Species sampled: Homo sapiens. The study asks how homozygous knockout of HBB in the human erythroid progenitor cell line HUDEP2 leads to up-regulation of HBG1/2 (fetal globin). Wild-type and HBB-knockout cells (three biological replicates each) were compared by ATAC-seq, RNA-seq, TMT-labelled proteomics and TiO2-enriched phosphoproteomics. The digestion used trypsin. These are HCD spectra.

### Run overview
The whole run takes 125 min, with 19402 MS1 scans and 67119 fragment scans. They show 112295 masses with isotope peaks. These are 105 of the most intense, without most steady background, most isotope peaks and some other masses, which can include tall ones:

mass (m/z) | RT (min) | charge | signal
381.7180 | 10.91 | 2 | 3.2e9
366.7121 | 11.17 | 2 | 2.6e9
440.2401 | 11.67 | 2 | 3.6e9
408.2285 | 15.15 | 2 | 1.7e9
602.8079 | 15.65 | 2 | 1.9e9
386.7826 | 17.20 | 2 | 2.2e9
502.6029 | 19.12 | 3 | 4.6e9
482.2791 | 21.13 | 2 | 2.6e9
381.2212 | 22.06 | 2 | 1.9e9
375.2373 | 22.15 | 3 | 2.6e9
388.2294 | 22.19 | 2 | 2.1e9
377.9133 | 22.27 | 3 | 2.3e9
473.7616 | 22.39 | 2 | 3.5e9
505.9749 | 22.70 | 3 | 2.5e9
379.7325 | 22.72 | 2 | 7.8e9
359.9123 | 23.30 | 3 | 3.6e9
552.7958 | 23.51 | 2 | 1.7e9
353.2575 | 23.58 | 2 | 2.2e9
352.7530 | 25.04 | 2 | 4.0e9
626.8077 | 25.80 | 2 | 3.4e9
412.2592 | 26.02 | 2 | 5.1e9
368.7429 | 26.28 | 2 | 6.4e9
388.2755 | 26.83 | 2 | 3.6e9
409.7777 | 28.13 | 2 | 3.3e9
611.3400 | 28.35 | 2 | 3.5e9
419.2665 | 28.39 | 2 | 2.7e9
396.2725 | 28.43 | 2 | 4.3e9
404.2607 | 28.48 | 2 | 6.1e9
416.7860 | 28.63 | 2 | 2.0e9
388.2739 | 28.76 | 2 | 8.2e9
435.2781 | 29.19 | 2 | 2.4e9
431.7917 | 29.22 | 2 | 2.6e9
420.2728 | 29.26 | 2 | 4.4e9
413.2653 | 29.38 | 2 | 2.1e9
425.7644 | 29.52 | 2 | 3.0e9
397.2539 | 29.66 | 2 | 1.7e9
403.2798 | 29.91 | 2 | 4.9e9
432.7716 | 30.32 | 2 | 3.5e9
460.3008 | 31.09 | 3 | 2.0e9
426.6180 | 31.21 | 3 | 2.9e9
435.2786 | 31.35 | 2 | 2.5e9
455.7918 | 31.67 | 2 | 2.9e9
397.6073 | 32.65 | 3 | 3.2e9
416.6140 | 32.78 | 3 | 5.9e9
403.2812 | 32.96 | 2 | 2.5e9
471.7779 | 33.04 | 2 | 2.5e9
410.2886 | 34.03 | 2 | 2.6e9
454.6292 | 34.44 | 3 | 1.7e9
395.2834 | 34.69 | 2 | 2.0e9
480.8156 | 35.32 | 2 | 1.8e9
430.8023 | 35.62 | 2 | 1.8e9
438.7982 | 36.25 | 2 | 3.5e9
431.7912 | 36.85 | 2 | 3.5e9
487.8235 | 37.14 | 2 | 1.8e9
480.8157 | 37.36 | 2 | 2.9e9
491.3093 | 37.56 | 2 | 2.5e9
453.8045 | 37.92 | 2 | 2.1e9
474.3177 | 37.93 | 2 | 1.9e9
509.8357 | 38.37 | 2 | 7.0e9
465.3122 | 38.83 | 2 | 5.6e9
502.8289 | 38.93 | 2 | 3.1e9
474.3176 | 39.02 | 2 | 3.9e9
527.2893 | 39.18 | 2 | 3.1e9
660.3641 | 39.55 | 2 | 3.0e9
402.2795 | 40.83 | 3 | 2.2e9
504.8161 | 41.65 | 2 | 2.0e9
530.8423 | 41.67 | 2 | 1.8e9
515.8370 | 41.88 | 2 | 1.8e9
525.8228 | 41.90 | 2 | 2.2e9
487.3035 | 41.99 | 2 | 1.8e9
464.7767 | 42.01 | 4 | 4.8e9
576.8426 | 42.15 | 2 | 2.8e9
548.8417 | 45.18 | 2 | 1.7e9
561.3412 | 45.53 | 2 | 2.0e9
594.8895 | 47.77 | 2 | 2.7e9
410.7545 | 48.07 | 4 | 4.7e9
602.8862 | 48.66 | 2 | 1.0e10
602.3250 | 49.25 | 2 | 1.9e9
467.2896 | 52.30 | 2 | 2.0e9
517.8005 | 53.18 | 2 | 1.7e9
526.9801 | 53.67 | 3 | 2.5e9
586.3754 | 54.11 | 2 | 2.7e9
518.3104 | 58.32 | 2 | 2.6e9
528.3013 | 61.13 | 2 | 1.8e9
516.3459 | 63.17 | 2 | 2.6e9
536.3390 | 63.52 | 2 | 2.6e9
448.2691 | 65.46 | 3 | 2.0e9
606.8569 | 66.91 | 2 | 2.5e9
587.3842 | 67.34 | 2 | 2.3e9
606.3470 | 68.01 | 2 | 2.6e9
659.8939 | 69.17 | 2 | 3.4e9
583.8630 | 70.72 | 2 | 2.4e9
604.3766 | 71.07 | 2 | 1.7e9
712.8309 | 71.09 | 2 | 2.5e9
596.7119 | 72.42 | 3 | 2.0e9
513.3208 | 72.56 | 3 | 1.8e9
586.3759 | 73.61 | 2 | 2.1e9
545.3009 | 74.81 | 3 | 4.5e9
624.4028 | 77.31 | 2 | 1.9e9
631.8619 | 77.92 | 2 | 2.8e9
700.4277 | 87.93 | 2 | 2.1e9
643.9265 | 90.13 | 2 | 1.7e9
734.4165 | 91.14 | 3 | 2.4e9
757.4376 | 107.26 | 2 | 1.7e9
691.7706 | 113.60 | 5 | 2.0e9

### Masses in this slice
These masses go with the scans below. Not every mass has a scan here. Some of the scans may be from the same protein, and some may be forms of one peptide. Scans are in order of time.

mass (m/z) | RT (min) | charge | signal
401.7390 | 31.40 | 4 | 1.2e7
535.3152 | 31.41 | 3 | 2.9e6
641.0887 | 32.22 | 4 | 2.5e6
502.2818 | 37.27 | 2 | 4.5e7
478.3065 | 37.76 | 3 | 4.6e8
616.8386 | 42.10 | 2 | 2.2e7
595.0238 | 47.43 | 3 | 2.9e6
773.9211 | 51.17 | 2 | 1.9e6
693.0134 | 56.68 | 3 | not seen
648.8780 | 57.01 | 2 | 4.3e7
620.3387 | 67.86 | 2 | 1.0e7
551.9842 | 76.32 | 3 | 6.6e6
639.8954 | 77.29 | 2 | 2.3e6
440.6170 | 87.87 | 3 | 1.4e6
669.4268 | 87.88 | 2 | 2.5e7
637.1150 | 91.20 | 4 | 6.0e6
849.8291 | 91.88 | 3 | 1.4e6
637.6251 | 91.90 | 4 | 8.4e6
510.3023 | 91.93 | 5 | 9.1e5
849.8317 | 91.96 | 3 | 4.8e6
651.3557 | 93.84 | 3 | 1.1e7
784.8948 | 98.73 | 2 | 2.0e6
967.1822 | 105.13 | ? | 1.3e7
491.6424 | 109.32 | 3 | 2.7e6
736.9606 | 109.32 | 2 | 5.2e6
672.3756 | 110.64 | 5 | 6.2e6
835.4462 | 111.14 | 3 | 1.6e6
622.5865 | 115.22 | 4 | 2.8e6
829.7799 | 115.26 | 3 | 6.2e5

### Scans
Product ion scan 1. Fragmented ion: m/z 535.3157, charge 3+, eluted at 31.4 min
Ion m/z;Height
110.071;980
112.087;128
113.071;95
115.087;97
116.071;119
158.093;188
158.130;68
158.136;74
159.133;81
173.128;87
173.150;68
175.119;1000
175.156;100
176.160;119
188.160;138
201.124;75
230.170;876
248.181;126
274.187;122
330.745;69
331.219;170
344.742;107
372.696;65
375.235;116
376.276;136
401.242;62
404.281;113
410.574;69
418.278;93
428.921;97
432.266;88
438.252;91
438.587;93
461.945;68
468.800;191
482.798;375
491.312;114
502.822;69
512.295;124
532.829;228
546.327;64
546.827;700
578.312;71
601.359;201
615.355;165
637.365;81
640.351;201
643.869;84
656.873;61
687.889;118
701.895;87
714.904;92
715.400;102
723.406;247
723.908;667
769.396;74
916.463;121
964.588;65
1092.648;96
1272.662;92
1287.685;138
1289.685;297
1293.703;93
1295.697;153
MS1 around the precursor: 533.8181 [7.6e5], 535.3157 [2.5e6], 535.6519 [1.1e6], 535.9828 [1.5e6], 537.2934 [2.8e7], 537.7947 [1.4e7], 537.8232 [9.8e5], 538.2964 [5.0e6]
Best candidate: [TMT6plex]-TK[TMT6plex]FEQHTVR (high)
Fragment assignments: y1 175.12, imm H 110.07, tag ion 230.17, b5 2+ 546.83, b4 2+ 482.80, y5 640.35, y1-NH3 158.09, b1 331.22, b6 2+ 615.36, imm R-NH3 112.09, y4 512.30, y2 274.19, y7 916.46, y3 375.24, b2 2+ 344.74, b5 1092.65, b3 2+ 418.28, internal-TV-CO 173.13, y8 2+ 637.37, internal-TV 201.12, y6 769.40, b4 964.59, b7-H2O 2+ 656.87

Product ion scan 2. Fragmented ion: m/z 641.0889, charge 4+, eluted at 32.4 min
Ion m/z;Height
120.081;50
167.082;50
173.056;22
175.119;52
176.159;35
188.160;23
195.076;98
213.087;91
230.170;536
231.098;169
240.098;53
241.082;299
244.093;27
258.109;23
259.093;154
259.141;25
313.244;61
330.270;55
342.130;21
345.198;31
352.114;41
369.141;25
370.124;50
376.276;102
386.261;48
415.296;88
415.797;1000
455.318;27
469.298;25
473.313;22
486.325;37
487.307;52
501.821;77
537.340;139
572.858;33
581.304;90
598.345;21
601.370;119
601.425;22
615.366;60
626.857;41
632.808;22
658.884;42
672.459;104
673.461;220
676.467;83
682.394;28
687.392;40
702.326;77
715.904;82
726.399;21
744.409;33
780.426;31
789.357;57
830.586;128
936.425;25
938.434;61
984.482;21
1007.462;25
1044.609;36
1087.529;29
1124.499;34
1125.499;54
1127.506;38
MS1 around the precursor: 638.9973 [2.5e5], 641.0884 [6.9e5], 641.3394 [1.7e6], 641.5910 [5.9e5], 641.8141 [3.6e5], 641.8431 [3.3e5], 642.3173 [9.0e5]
Best candidate: unassigned

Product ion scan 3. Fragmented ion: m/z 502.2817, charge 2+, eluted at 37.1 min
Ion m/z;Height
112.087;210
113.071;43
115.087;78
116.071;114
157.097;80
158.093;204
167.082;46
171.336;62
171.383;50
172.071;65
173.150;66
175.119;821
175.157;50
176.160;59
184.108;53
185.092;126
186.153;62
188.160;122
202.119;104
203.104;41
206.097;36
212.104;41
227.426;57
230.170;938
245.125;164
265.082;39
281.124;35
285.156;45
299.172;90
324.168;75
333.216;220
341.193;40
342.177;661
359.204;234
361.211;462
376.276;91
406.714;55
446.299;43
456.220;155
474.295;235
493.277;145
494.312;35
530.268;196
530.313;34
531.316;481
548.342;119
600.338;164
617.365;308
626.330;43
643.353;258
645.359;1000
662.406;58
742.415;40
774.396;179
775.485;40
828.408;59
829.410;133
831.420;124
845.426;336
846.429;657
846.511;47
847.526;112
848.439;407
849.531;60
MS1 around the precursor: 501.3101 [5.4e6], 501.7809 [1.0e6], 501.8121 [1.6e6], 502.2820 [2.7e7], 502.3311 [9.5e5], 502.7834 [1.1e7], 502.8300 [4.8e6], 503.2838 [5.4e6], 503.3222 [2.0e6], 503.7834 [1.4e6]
Best candidate: [TMT6plex]-MLGNPSR (high)
Fragment assignments: b4 645.36, tag ion 230.17, y1 175.12, y3-NH3 342.18, b3 531.32, b1 361.21, a4 617.37, y6 643.35, b2 474.30, y3 359.20, a1 333.22, imm R-NH3 112.09, y1-NH3 158.09, y5 530.27, y2-NH3 245.13, y4-NH3 456.22, precursor-H2O 2+ 493.28, internal-PS 185.09, internal-PS-CO 157.10, internal-GN 172.07, internal-NP-CO 184.11, internal-PS-H2O 167.08, internal-LGN 285.16, a2 446.30, y6-NH3 626.33, internal-NP 212.10, b5 742.42, y3-H2O 341.19

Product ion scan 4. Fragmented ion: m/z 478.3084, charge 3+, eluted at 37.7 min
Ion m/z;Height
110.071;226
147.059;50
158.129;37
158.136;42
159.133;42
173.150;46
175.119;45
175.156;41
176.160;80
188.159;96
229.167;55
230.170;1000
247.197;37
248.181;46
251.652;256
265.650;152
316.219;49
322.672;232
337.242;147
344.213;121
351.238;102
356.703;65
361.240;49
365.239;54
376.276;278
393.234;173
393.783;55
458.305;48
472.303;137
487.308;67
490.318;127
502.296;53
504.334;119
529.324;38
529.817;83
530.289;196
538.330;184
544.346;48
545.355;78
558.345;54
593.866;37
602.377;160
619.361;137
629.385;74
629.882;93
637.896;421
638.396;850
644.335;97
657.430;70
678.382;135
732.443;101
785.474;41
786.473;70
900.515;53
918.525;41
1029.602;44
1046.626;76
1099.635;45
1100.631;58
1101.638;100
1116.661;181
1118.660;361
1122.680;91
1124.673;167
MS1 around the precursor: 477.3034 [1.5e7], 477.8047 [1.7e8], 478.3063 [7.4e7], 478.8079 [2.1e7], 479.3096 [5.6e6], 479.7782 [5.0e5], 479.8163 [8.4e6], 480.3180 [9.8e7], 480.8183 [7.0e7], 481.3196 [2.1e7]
Best candidate: unidentified

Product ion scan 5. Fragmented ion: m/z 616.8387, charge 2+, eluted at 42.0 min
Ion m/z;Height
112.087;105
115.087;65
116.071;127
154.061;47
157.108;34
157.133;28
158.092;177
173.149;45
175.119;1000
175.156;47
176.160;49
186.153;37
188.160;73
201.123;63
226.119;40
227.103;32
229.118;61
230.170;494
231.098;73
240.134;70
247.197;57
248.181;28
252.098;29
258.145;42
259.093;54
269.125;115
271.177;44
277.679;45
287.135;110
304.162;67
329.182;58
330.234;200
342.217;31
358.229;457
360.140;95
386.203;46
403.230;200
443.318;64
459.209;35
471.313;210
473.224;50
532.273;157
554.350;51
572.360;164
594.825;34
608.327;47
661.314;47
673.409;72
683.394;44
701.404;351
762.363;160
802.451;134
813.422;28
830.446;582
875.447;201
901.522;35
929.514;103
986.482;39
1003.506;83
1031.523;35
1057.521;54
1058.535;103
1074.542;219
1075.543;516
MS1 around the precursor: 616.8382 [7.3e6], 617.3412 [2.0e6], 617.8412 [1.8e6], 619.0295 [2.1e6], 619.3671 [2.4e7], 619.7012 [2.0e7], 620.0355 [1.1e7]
Best candidate: [TMT6plex]-QITEEVER (high)
Fragment assignments: y1 175.12, b5 830.45, tag ion 230.17, b1 358.23, b4 701.40, b2 471.31, y7 875.45, a1 330.23, y3 403.23, y1-NH3 158.09, b3 572.36, y6 762.36, y4 532.27, a5 802.45, y2-NH3 287.14, imm R-NH3 112.09, b6 929.51, internal-TEE 360.14, internal-TE 231.10, a4 673.41, y2 304.16, a2 443.32, internal-EV-CO 201.12, internal-EV 229.12, internal-EE 259.09, b3-H2O 554.35, internal-ITEE 473.22, precursor-NH3 2+ 608.33, y5 661.31, y3-NH3 386.20, b4-H2O 683.39, internal-TEEV 459.21, a6 901.52, y1-H2O 157.11, b5-NH3 813.42

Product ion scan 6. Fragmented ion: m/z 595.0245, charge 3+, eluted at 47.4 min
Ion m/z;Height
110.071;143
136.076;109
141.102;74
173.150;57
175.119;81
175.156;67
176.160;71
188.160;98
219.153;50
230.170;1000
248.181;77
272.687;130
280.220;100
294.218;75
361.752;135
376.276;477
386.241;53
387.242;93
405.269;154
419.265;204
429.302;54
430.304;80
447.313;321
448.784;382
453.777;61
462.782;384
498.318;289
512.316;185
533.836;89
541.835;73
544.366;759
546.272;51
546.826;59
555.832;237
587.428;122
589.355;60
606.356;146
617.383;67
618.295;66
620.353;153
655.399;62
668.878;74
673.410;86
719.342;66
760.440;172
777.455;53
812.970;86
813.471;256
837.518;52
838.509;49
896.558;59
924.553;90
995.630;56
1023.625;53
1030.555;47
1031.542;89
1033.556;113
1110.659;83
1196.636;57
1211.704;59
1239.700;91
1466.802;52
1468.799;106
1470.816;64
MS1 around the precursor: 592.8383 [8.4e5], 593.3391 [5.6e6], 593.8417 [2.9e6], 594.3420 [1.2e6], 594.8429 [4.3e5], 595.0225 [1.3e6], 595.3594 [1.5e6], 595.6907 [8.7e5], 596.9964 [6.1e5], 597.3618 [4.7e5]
Best candidate: [TMT6plex]-K[TMT6plex]YSSVSEPAK[TMT6plex] (high)
Fragment assignments: tag ion 230.17, y3 544.37, y1 376.28, b4 2+ 462.78, y2 447.31, b6 2+ 555.83, b3 2+ 419.27, b5 2+ 512.32, y5 760.44, b7 2+ 620.35, y3 2+ 272.69, b1 587.43, imm Y 136.08, b7 1239.70, b4 924.55, y4 673.41, b6 1110.66, b1 2+ 294.22, b8 2+ 668.88, y4-H2O 655.40, b4-H2O 2+ 453.78, b6-H2O 2+ 546.83, a4 896.56, a7 1211.70, y9 1196.64, a5 995.63, y2-H2O 429.30, b5 1023.63, b3 837.52

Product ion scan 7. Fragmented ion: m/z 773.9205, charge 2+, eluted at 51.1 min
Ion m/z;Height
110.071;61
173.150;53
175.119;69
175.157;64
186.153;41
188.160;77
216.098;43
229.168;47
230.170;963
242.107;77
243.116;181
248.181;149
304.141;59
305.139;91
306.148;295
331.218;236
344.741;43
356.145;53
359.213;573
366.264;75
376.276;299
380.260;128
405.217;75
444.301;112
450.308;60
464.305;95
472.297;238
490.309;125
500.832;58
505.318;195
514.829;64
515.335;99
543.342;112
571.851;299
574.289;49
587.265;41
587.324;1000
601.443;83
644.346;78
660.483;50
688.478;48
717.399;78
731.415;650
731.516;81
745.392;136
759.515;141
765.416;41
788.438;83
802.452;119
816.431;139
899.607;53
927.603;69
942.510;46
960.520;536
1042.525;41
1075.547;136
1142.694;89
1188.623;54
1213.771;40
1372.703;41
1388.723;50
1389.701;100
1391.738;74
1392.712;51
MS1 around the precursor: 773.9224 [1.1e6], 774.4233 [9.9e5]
Best candidate: [TMT6plex]-ELN[Deamidated]GTAPEEK[TMT6plex] (high)
Fragment assignments: b3 587.32, tag ion 230.17, y4 731.42, b1 359.21, y7 960.52, y1 376.28, b2 472.30, a1 331.22, y2 505.32, b6 816.43, b5 745.39, y8 1075.55, y5 802.45, a2 444.30, a6 788.44, a5 717.40, b4 644.35, y9 1188.62, internal-PEE 356.15, y7-H2O 942.51, precursor-NH3 2+ 765.42, b8 1042.53

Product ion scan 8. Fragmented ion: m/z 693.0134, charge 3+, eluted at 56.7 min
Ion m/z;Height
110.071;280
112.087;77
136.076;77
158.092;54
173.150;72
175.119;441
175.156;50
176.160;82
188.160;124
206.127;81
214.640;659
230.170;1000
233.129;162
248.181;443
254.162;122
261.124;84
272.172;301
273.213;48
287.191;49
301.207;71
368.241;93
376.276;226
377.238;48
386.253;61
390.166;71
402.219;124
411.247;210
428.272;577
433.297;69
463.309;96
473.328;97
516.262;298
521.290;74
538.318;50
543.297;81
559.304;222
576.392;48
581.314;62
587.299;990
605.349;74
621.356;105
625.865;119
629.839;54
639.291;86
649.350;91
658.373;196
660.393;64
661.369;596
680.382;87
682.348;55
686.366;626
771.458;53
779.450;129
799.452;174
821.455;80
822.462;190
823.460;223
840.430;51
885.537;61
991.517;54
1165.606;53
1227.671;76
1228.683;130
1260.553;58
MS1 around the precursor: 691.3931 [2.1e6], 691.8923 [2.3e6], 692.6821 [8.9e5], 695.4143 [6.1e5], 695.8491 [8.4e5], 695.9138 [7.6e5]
Best candidate: [TMT6plex]-GDNAVIPYETDEDPRR as its M+1 isotope (high)
Fragment assignments: tag ion 230.17, b4 587.30, y3 2+ 214.64, b5 686.37, y3 428.27, y1 175.12, b3 516.26, a4 559.30, y3-NH3 411.25, a5 658.37, b6 799.45, internal-PY-CO 233.13, b2 402.22, internal-PR 254.16, y10 2+ 639.29, internal-PY 261.12, y3-NH3 2+ 206.13, y4 543.30, imm R-NH3 112.09, imm Y 136.08, internal-PYE 390.17, y10-NH3 1260.55, y1-NH3 158.09, a6 771.46, b1 287.19

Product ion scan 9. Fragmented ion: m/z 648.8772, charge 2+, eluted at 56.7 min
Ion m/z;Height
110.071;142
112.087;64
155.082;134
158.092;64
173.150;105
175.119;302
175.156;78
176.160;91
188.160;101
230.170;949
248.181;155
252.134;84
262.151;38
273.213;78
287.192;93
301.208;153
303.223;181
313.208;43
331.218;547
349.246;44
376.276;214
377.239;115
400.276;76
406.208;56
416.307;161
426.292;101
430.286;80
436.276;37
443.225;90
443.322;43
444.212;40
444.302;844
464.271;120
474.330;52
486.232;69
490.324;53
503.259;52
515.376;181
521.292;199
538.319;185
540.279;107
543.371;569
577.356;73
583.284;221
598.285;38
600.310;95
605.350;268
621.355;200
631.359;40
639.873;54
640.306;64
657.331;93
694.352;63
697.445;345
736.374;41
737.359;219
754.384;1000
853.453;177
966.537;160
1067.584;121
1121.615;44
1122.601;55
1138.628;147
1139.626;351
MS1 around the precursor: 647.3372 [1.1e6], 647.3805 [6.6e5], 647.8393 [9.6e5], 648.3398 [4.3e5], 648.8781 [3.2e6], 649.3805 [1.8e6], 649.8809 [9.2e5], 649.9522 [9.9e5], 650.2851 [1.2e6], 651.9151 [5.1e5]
Best candidate: [TMT6plex]-TLVPGPPGSSR (high)
Fragment assignments: y8 754.38, tag ion 230.17, b2 444.30, b3 543.37, b1 331.22, b5 697.45, y1 175.12, y6-NH3 583.28, y8-NH3 737.36, a1 303.22, a3 515.38, y9 853.45, a2 416.31, y10 966.54, internal-PG 155.08, b2-H2O 426.29, y6 600.31, y7 657.33, y5 2+ 252.13, y5-NH3 486.23, imm R-NH3 112.09, y1-NH3 158.09, y7-NH3 640.31, y4 406.21, precursor-H2O 2+ 639.87, y5 503.26, y8-H2O 736.37, y2 262.15

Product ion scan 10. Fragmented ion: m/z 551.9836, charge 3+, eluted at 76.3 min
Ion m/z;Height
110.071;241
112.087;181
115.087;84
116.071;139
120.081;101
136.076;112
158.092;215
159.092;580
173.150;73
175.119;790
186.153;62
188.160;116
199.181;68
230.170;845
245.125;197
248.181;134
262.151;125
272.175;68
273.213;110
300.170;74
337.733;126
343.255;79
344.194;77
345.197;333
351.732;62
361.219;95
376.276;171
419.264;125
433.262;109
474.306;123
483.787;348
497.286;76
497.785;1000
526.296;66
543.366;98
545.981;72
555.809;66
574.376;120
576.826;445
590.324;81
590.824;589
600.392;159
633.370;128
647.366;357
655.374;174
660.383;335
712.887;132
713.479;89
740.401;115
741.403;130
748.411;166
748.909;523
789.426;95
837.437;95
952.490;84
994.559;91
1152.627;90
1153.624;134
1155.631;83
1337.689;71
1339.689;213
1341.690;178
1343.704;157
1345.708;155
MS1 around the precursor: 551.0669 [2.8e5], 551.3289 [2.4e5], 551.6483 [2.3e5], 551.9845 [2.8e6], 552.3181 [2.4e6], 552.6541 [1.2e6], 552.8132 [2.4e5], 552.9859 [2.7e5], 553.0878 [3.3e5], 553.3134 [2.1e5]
Best candidate: [TMT6plex]-DK[TMT6plex]YEWLVSR (high)
Fragment assignments: b4 2+ 497.79, tag ion 230.17, y1 175.12, b5 2+ 590.82, imm W 159.09, b6 2+ 647.37, y5 660.38, b1 345.20, y1-NH3 158.09, y2-NH3 245.13, imm R-NH3 112.09, y8 2+ 655.37, y2 262.15, y4 474.31, imm Y 136.08, b3 2+ 433.26, y3 361.22, y6 789.43, b4 994.56, y7 952.49, y3-NH3 344.19, internal-WL 300.17, precursor-H2O 3+ 545.98, internal-WL-CO 272.18, b2 2+ 351.73

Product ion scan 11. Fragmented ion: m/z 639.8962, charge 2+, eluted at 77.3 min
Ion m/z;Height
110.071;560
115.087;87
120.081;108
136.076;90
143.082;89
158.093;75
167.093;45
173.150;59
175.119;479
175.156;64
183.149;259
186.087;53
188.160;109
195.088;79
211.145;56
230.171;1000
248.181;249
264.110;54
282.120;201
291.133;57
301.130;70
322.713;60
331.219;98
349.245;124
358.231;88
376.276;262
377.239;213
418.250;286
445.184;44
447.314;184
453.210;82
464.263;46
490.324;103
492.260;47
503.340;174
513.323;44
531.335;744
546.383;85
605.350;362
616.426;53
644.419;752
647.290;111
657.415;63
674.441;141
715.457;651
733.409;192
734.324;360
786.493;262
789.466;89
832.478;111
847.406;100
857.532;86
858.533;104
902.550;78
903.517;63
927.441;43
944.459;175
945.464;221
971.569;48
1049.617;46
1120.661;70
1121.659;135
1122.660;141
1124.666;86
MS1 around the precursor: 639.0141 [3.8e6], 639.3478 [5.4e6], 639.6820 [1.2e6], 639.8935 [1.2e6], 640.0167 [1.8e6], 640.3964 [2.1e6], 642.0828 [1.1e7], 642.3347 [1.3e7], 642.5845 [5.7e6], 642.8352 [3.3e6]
Best candidate: [TMT6plex]-FLDQVAK[TMT6plex] (high)
Fragment assignments: tag ion 230.17, b3 605.35, y1 376.28, b1 377.24, b4 733.41, y2 447.31, y4 674.44, a1 349.25, b5 832.48, imm F 120.08, b2 490.32, y5 789.47, y3 546.38, y6 902.55, y4-NH3 657.42, b6 903.52

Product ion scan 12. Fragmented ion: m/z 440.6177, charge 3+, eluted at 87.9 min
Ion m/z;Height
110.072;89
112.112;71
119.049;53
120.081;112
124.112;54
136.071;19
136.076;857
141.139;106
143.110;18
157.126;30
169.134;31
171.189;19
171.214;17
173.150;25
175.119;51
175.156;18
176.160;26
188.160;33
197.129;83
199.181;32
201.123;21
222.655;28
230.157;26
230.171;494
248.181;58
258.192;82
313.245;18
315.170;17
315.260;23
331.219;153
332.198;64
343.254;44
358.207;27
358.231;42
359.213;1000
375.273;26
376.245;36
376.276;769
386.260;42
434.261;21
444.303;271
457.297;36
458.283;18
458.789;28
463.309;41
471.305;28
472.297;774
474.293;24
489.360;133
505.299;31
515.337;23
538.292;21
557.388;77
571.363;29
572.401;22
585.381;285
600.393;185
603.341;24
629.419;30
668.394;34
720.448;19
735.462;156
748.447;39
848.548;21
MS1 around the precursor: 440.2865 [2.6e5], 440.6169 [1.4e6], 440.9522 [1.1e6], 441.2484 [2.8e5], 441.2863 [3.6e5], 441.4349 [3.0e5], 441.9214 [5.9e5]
Best candidate: [TMT6plex]-EILYT[Dehydrated]LK[TMT6plex] (medium); or [TMT6plex]-EIIYT[Dehydrated]LK[TMT6plex] (very low)
Fragment assignments for the first candidate: b1 359.21, imm Y 136.08, b2 472.30, y1 376.28, tag ion 230.17, b3 585.38, a2 444.30, y4 735.46, a1 331.22, y2 489.36, internal-T[Dehydrated]L 197.13, a3 557.39, b4 748.45, internal-T[Dehydrated]L-CO 169.13, y3 572.40, y5 848.55, a4 720.45

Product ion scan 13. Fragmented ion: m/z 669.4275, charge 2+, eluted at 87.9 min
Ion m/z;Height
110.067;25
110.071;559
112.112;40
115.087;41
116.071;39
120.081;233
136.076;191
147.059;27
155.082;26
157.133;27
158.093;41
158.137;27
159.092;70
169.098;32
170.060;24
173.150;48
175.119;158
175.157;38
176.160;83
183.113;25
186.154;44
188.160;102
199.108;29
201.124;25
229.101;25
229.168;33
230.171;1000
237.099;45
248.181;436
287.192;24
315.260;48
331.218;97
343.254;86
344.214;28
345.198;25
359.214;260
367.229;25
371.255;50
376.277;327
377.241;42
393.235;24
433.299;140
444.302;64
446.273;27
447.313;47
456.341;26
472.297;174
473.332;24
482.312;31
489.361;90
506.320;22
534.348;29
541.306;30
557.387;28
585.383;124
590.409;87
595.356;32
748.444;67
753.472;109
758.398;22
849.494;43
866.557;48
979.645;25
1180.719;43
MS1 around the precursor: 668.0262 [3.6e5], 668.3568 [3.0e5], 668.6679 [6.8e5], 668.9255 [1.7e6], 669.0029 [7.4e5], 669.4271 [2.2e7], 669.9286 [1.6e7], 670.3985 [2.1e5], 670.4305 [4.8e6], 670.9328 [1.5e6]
Best candidate: [TMT6plex]-EIIYTLK[TMT6plex] (low); or [TMT6plex]-EILYTLK[TMT6plex] (low)
Fragment assignments for the first candidate: tag ion 230.17, y1 376.28, b1 359.21, imm Y 136.08, b2 472.30, b3 585.38, y4 753.47, a1 331.22, y2 489.36, y3 590.41, b4 748.44, a2 444.30, y5 866.56, b5 849.49, y4 2+ 377.24, a3 557.39, y6 979.65

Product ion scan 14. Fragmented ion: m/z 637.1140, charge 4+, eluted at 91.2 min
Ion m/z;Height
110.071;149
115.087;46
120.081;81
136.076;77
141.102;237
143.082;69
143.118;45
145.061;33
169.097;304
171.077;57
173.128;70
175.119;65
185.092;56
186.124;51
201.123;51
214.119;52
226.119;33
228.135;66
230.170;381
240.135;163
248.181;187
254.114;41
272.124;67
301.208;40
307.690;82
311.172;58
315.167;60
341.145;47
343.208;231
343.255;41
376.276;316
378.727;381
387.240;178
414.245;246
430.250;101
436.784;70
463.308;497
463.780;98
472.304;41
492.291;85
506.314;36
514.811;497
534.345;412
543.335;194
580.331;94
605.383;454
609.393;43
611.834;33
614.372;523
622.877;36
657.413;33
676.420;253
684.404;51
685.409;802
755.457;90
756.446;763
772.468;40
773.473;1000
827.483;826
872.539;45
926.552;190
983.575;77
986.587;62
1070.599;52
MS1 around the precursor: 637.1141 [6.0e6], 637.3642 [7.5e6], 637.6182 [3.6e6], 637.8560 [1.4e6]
Best candidate: [TMT6plex]-AELAAAAVGSSTTSINVPAAASK[TMT6plex] (high)
Fragment assignments: y6 773.47, b7 827.48, b5 685.41, b6 756.45, b4 614.37, y2 463.31, y4 605.38, y3 534.35, y6-NH3 2+ 378.73, tag ion 230.17, y1 376.28, internal-PA 169.10, y5 676.42, internal-PA-CO 141.10, b3 543.34, b8 926.55, y6 2+ 387.24, internal-PAA 240.14, b2 430.25, y6-H2O 755.46, b9 983.58, internal-SI-CO 173.13, internal-AA 143.08, internal-IN 228.14, y8 986.59, internal-SIN 315.17, internal-NVP 311.17, internal-NV 214.12, b10 1070.60, internal-SI 201.12, internal-NV-CO 186.12, internal-AA-CO 115.09, y7 872.54, b1 301.21, a5 657.41, internal-GS 145.06

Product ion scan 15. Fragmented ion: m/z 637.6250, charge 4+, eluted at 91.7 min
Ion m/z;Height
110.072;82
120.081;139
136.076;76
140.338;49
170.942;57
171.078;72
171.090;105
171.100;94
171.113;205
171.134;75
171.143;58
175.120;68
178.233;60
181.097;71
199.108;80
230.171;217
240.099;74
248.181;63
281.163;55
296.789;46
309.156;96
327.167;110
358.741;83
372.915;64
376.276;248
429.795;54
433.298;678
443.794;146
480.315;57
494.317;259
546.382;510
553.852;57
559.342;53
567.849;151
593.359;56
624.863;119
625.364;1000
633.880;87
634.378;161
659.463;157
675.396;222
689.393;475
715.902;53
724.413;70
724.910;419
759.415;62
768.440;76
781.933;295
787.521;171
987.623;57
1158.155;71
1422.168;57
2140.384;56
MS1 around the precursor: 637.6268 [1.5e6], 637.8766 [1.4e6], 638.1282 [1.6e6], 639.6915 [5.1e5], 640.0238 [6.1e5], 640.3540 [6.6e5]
Best candidate: [TMT6plex]-K[TMT6plex]EAVTFDQANPTQILGK[TMT6plex] (high)
Fragment assignments: b7 2+ 625.36, y2 433.30, y3 546.38, b8 2+ 689.39, b9 2+ 724.91, b10 2+ 781.93, b5 2+ 494.32, y1 376.28, tag ion 230.17, internal-AV 171.11, y4 659.46, b6 2+ 567.85, b4 2+ 443.79, imm F 120.08, internal-PTQ 327.17, internal-PTQ-H2O 309.16, b2 2+ 358.74, internal-PT 199.11, internal-PT-H2O 181.10, b5 987.62, b6-NH3 2+ 559.34, b9-H2O 2+ 715.90

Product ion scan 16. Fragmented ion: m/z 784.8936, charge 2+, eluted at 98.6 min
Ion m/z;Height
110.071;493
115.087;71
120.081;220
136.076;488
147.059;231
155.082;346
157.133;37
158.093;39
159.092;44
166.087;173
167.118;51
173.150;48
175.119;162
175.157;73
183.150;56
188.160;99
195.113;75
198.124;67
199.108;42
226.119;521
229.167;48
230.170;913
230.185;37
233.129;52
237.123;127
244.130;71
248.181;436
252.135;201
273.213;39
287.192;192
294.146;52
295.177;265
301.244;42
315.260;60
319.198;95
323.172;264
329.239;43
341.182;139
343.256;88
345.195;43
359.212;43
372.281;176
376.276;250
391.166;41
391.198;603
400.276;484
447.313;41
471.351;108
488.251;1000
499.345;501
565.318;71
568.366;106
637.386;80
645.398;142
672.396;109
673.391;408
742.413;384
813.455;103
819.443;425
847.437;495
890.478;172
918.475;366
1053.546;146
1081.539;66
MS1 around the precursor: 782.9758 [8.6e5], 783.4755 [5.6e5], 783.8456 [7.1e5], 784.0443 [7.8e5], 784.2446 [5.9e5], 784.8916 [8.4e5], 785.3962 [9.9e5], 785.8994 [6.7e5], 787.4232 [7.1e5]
Best candidate: [+229.1629]-GLVC[+71.0371]C[+71.0371]AYPPGAF (fairly high)
Fragment assignments: y5 488.25, tag ion 230.17, y4 391.20, internal-PGA 226.12, b3 499.35, b5 847.44, imm Y 136.08, b2 400.28, a5 819.44, b4 673.39, b6 918.48, internal-PG 155.08, internal-PPGA 323.17, imm F 120.08, internal-PPG 252.14, b1 287.19, a2 372.28, y1 166.09, a6 890.48, a7 1053.55, a4 645.40, y2 237.12, a3 471.35, internal-PP 195.11, b7 1081.54, y3 294.15, internal-PP-CO 167.12

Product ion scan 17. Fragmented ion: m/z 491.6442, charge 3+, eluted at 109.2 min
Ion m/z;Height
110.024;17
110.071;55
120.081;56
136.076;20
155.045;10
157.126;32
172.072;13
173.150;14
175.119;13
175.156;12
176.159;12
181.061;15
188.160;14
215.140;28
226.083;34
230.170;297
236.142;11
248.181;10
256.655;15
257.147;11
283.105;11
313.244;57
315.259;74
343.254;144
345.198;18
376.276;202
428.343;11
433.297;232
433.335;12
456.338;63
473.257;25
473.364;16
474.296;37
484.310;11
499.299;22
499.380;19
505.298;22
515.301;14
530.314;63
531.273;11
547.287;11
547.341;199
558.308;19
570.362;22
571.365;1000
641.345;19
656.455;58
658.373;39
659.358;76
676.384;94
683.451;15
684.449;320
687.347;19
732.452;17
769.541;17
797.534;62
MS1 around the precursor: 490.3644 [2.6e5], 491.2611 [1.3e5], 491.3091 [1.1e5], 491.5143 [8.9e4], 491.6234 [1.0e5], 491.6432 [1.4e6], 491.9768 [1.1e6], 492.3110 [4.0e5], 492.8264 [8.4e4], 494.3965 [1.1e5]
Best candidate: [TMT6plex]-IIDLLENGK[TMT6plex] (high)
Fragment assignments: b3 571.37, b4 684.45, tag ion 230.17, y2 433.30, y1 376.28, y3 547.34, b1 343.25, y4 676.38, y4-NH3 659.36, a1 315.26, y3-NH3 530.31, b2 456.34, b5 797.53, a4 656.46, y4-H2O 658.37, a5 769.54, internal-NG 172.07, a2 428.34

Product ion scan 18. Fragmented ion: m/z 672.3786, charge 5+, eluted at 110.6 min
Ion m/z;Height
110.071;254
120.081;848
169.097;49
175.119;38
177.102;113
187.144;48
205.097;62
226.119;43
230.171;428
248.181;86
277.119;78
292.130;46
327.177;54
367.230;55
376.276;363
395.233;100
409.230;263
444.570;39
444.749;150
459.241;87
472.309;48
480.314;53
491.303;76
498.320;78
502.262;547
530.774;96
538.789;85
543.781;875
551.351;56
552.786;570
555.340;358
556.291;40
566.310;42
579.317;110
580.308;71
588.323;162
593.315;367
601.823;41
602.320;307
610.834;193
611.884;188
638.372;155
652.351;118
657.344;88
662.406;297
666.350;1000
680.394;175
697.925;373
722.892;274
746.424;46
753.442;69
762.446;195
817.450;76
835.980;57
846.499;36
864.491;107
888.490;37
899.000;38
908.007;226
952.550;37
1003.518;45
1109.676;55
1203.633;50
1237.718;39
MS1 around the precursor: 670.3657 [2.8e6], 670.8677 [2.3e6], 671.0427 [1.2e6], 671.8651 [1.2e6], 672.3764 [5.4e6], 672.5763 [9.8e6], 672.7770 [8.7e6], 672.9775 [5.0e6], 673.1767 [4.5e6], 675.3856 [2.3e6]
Best candidate: [TMT6plex]-HLAEHADTVQLVSGFEATINK[TMT6plex]FDK[TMT6plex] (fairly high)
Fragment assignments: b10 2+ 666.35, b8-H2O 2+ 543.78, imm F 120.08, b8 2+ 552.79, b7 2+ 502.26, tag ion 230.17, y8 2+ 697.93, b9-H2O 2+ 593.32, y1 376.28, y5 2+ 555.34, b9 2+ 602.32, y7 2+ 662.41, b11 2+ 722.89, b5 2+ 409.23, imm H 110.07, y12 2+ 908.01, y9 2+ 762.45, y6 2+ 611.88, b4 680.39, y3 638.37, b6 2+ 444.75, internal-GF-CO 177.10, y11 2+ 864.49, b10-H2O 2+ 657.34, y4 2+ 498.32, internal-FE 277.12, y2 491.30, b5 817.45, y9-H2O 2+ 753.44, internal-GF 205.10, y10 2+ 835.98, b3 551.35, y5 1109.68, b1 367.23, b2 480.31, b9 1203.63, internal-NK[TMT6plex] 472.31, internal-SGF 292.13, b7 1003.52, b10 3+ 444.57, y12-H2O 2+ 899.00, b6 888.49

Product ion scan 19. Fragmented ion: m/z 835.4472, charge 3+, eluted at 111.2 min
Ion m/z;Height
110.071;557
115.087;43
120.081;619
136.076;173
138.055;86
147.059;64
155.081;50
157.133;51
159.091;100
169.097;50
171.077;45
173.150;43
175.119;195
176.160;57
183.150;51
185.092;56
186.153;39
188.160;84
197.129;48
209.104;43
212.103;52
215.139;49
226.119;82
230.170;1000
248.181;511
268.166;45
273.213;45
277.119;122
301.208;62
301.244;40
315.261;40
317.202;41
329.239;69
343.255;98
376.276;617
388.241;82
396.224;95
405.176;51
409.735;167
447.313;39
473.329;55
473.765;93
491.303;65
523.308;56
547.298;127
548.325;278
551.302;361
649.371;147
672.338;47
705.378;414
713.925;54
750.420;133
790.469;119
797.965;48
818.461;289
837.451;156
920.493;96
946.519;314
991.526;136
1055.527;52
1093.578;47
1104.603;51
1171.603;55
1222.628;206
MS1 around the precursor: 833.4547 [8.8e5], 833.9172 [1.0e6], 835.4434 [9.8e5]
Best candidate: [TMT6plex]-ASYPGLQFEIIAM[Oxidation]STTGDK[TMT6plex] as its M+1 isotope (high)
Fragment assignments: tag ion 230.17, imm F 120.08, y1 376.28, b5 705.38, b3 551.30, b7 946.52, b6 818.46, y3 548.33, b9 1222.63, imm Y 136.08, y6 837.45, y4 649.37, y8-CH4SO 991.53, y5 750.42, internal-FE 277.12, a6 790.47, y7-CH4SO 920.49, internal-PGLQ 396.22, b2 388.24, y2 491.30, b1 301.21, a3 523.31, y8 1055.53, y9-CH4SO 1104.60, internal-QFE 405.18, internal-PG 155.08, internal-PGLQFE 672.34, internal-PGL 268.17, a1 273.21

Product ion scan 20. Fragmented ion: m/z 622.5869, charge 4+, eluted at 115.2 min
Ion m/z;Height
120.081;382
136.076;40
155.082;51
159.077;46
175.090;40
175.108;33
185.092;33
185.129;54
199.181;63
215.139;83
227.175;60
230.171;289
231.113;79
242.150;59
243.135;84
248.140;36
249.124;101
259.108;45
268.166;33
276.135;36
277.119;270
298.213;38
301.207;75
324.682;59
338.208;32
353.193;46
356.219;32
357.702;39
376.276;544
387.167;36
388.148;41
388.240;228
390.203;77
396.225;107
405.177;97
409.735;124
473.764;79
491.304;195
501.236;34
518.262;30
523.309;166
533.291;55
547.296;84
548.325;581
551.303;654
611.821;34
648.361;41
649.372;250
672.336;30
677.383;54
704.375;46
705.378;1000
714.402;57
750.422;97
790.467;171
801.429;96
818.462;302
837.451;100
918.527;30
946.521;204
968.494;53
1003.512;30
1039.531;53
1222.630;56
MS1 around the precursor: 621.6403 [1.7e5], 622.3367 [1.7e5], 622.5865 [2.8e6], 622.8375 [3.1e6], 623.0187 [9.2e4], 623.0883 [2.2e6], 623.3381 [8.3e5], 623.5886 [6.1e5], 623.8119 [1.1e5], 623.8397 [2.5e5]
Best candidate: [TMT6plex]-ASYPGLQFEIIAMSTTGDK[TMT6plex] (high)
Fragment assignments: b5 705.38, b3 551.30, y3 548.33, y1 376.28, imm F 120.08, b6 818.46, tag ion 230.17, internal-FE 277.12, y4 649.37, b2 388.24, b7 946.52, y2 491.30, a6 790.47, a3 523.31, internal-PGLQ 396.23, internal-FE-CO 249.12, y6 837.45, internal-QFE 405.18, y5 750.42, internal-EI 243.14, internal-EI-CO 215.14, internal-FEI 390.20, b1 301.21, internal-II-CO 199.18, internal-II 227.18, internal-LQ 242.15, b9 1222.63, b3-H2O 533.29, a5 677.38, internal-IA 185.13, y7 968.49, y8 1039.53, internal-PG 155.08, internal-TG 159.08, internal-FE-H2O 259.11, b4 648.36, imm Y 136.08, internal-IIA 298.21, internal-QFE-H2O 387.17, internal-QF 276.14, internal-QF-CO 248.14, internal-PGL 268.17, internal-EII 356.22, internal-EII-H2O 338.21, internal-LQFE 518.26, a7 918.53, internal-PGLQFE 672.34

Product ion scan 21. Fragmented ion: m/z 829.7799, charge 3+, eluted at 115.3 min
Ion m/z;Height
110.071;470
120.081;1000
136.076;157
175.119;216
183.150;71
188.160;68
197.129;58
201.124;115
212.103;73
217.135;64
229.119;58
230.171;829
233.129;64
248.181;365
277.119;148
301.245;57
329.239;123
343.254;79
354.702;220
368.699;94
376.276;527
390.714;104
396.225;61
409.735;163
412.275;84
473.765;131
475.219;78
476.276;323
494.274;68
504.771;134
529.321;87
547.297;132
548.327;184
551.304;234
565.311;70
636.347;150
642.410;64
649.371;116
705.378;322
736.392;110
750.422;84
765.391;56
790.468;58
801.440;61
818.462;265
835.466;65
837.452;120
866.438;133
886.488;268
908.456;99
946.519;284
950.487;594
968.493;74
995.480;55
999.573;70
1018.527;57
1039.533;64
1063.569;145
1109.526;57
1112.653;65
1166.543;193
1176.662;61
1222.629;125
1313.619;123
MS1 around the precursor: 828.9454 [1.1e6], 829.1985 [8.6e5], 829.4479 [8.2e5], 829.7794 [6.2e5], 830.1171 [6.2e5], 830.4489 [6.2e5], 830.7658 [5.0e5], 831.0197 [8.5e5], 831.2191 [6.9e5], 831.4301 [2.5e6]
The same neutral mass as scan 20, at another charge and at about the same time. Shared peaks include that scan's b9, y1, y3, y4, y5, y6, y7 and y8.
Best candidate: [TMT6plex]-ASYPGLQFEIIAMSTTGDK[TMT6plex] (high)
Fragment assignments: imm F 120.08, tag ion 230.17, y7-H2O 950.49, y1 376.28, b5 705.38, b7 946.52, b6 818.46, b3 551.30, y3 548.33, imm Y 136.08, b9 1222.63, y6 837.45, y4 649.37, y5 750.42, y7 968.49, y8 1039.53, internal-PGLQ 396.23, a6 790.47

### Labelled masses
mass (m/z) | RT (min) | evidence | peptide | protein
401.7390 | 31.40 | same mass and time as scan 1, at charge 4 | [TMT6plex]-TK[TMT6plex]FEQHTVR | MFN2
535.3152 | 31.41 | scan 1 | [TMT6plex]-TK[TMT6plex]FEQHTVR | MFN2
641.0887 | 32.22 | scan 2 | unknown | -
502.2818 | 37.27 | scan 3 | [TMT6plex]-MLGNPSR | FKBP8
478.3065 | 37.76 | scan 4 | unknown | -
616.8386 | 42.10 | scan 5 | [TMT6plex]-QITEEVER | MFN2
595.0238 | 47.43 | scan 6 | [TMT6plex]-K[TMT6plex]YSSVSEPAK[TMT6plex] | PLAA
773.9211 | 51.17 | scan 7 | [TMT6plex]-ELN[Deamidated]GTAPEEK[TMT6plex] | PLAA
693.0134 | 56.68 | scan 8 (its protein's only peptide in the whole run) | [TMT6plex]-GDNAVIPYETDEDPRR as its M+1 isotope | ARHGAP35 (rests on one peptide)
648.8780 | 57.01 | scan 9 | [TMT6plex]-TLVPGPPGSSR | FKBP8
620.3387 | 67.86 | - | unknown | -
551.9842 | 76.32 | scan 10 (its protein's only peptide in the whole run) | [TMT6plex]-DK[TMT6plex]YEWLVSR | ARHGAP35 (rests on one peptide)
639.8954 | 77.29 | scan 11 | [TMT6plex]-FLDQVAK[TMT6plex] | PLAA
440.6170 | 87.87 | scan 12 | [TMT6plex]-EILYT[Dehydrated]LK[TMT6plex] (I or L uncertain) | TUBGCP2 (or a close relative)
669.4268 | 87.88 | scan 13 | [TMT6plex]-EIIYTLK[TMT6plex] (I or L uncertain) | TUBGCP2 (or a close relative)
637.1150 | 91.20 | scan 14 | [TMT6plex]-AELAAAAVGSSTTSINVPAAASK[TMT6plex] | TUBGCP2
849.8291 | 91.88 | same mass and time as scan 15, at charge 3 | [TMT6plex]-K[TMT6plex]EAVTFDQANPTQILGK[TMT6plex] | PLAA
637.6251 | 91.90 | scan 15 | [TMT6plex]-K[TMT6plex]EAVTFDQANPTQILGK[TMT6plex] | PLAA
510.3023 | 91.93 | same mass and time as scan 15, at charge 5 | [TMT6plex]-K[TMT6plex]EAVTFDQANPTQILGK[TMT6plex] | PLAA
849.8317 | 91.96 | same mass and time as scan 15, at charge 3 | [TMT6plex]-K[TMT6plex]EAVTFDQANPTQILGK[TMT6plex] | PLAA
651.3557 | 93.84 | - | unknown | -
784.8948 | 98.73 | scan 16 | [+229.1629]-GLVC[+71.0371]C[+71.0371]AYPPGAF | PLAA
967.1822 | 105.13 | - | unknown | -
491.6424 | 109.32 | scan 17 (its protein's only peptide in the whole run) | [TMT6plex]-IIDLLENGK[TMT6plex] | PGM2L1 (rests on one peptide)
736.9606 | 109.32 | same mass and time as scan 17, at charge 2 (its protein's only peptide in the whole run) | [TMT6plex]-IIDLLENGK[TMT6plex] | PGM2L1 (rests on one peptide)
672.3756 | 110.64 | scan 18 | [TMT6plex]-HLAEHADTVQLVSGFEATINK[TMT6plex]FDK[TMT6plex] | TUBGCP2
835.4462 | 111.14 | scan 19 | [TMT6plex]-ASYPGLQFEIIAM[Oxidation]STTGDK[TMT6plex] as its M+1 isotope | HMBS
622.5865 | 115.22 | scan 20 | [TMT6plex]-ASYPGLQFEIIAMSTTGDK[TMT6plex] | HMBS
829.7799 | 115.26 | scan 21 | [TMT6plex]-ASYPGLQFEIIAMSTTGDK[TMT6plex] | HMBS

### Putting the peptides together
- Scans 1 and 5: 2 peptides of Mitofusin-2 (MFN2, O95140). These scans cover residues 356-364 and 421-428 of its 757 residues.
- Scans 3 and 9: 2 peptides of Peptidyl-prolyl cis-trans isomerase FKBP8 (FKBP8, Q14318). These scans cover residues 106-116 and 367-373 of its 412 residues.
- Scans 6, 7, 11, 15 and 16: 5 peptides of Phospholipase A-2-activating protein (PLAA, Q9Y263). These scans cover residues 23-34, 443-449, 538-554, 557-566 and 774-783 of its 795 residues.
- Scans 8 and 10: 2 peptides of Rho GTPase-activating protein 35 (ARHGAP35, Q9NRY4). These scans cover residues 275-283 and 1200-1215 of its 1499 residues.
- Scans 12, 13, 14 and 18: 4 peptides of Gamma-tubulin complex component 2 (TUBGCP2, Q9BSJ2). These scans cover residues 106-128, 474-480 and 804-827 of its 902 residues. 2 of the peptides could also come from a close relative.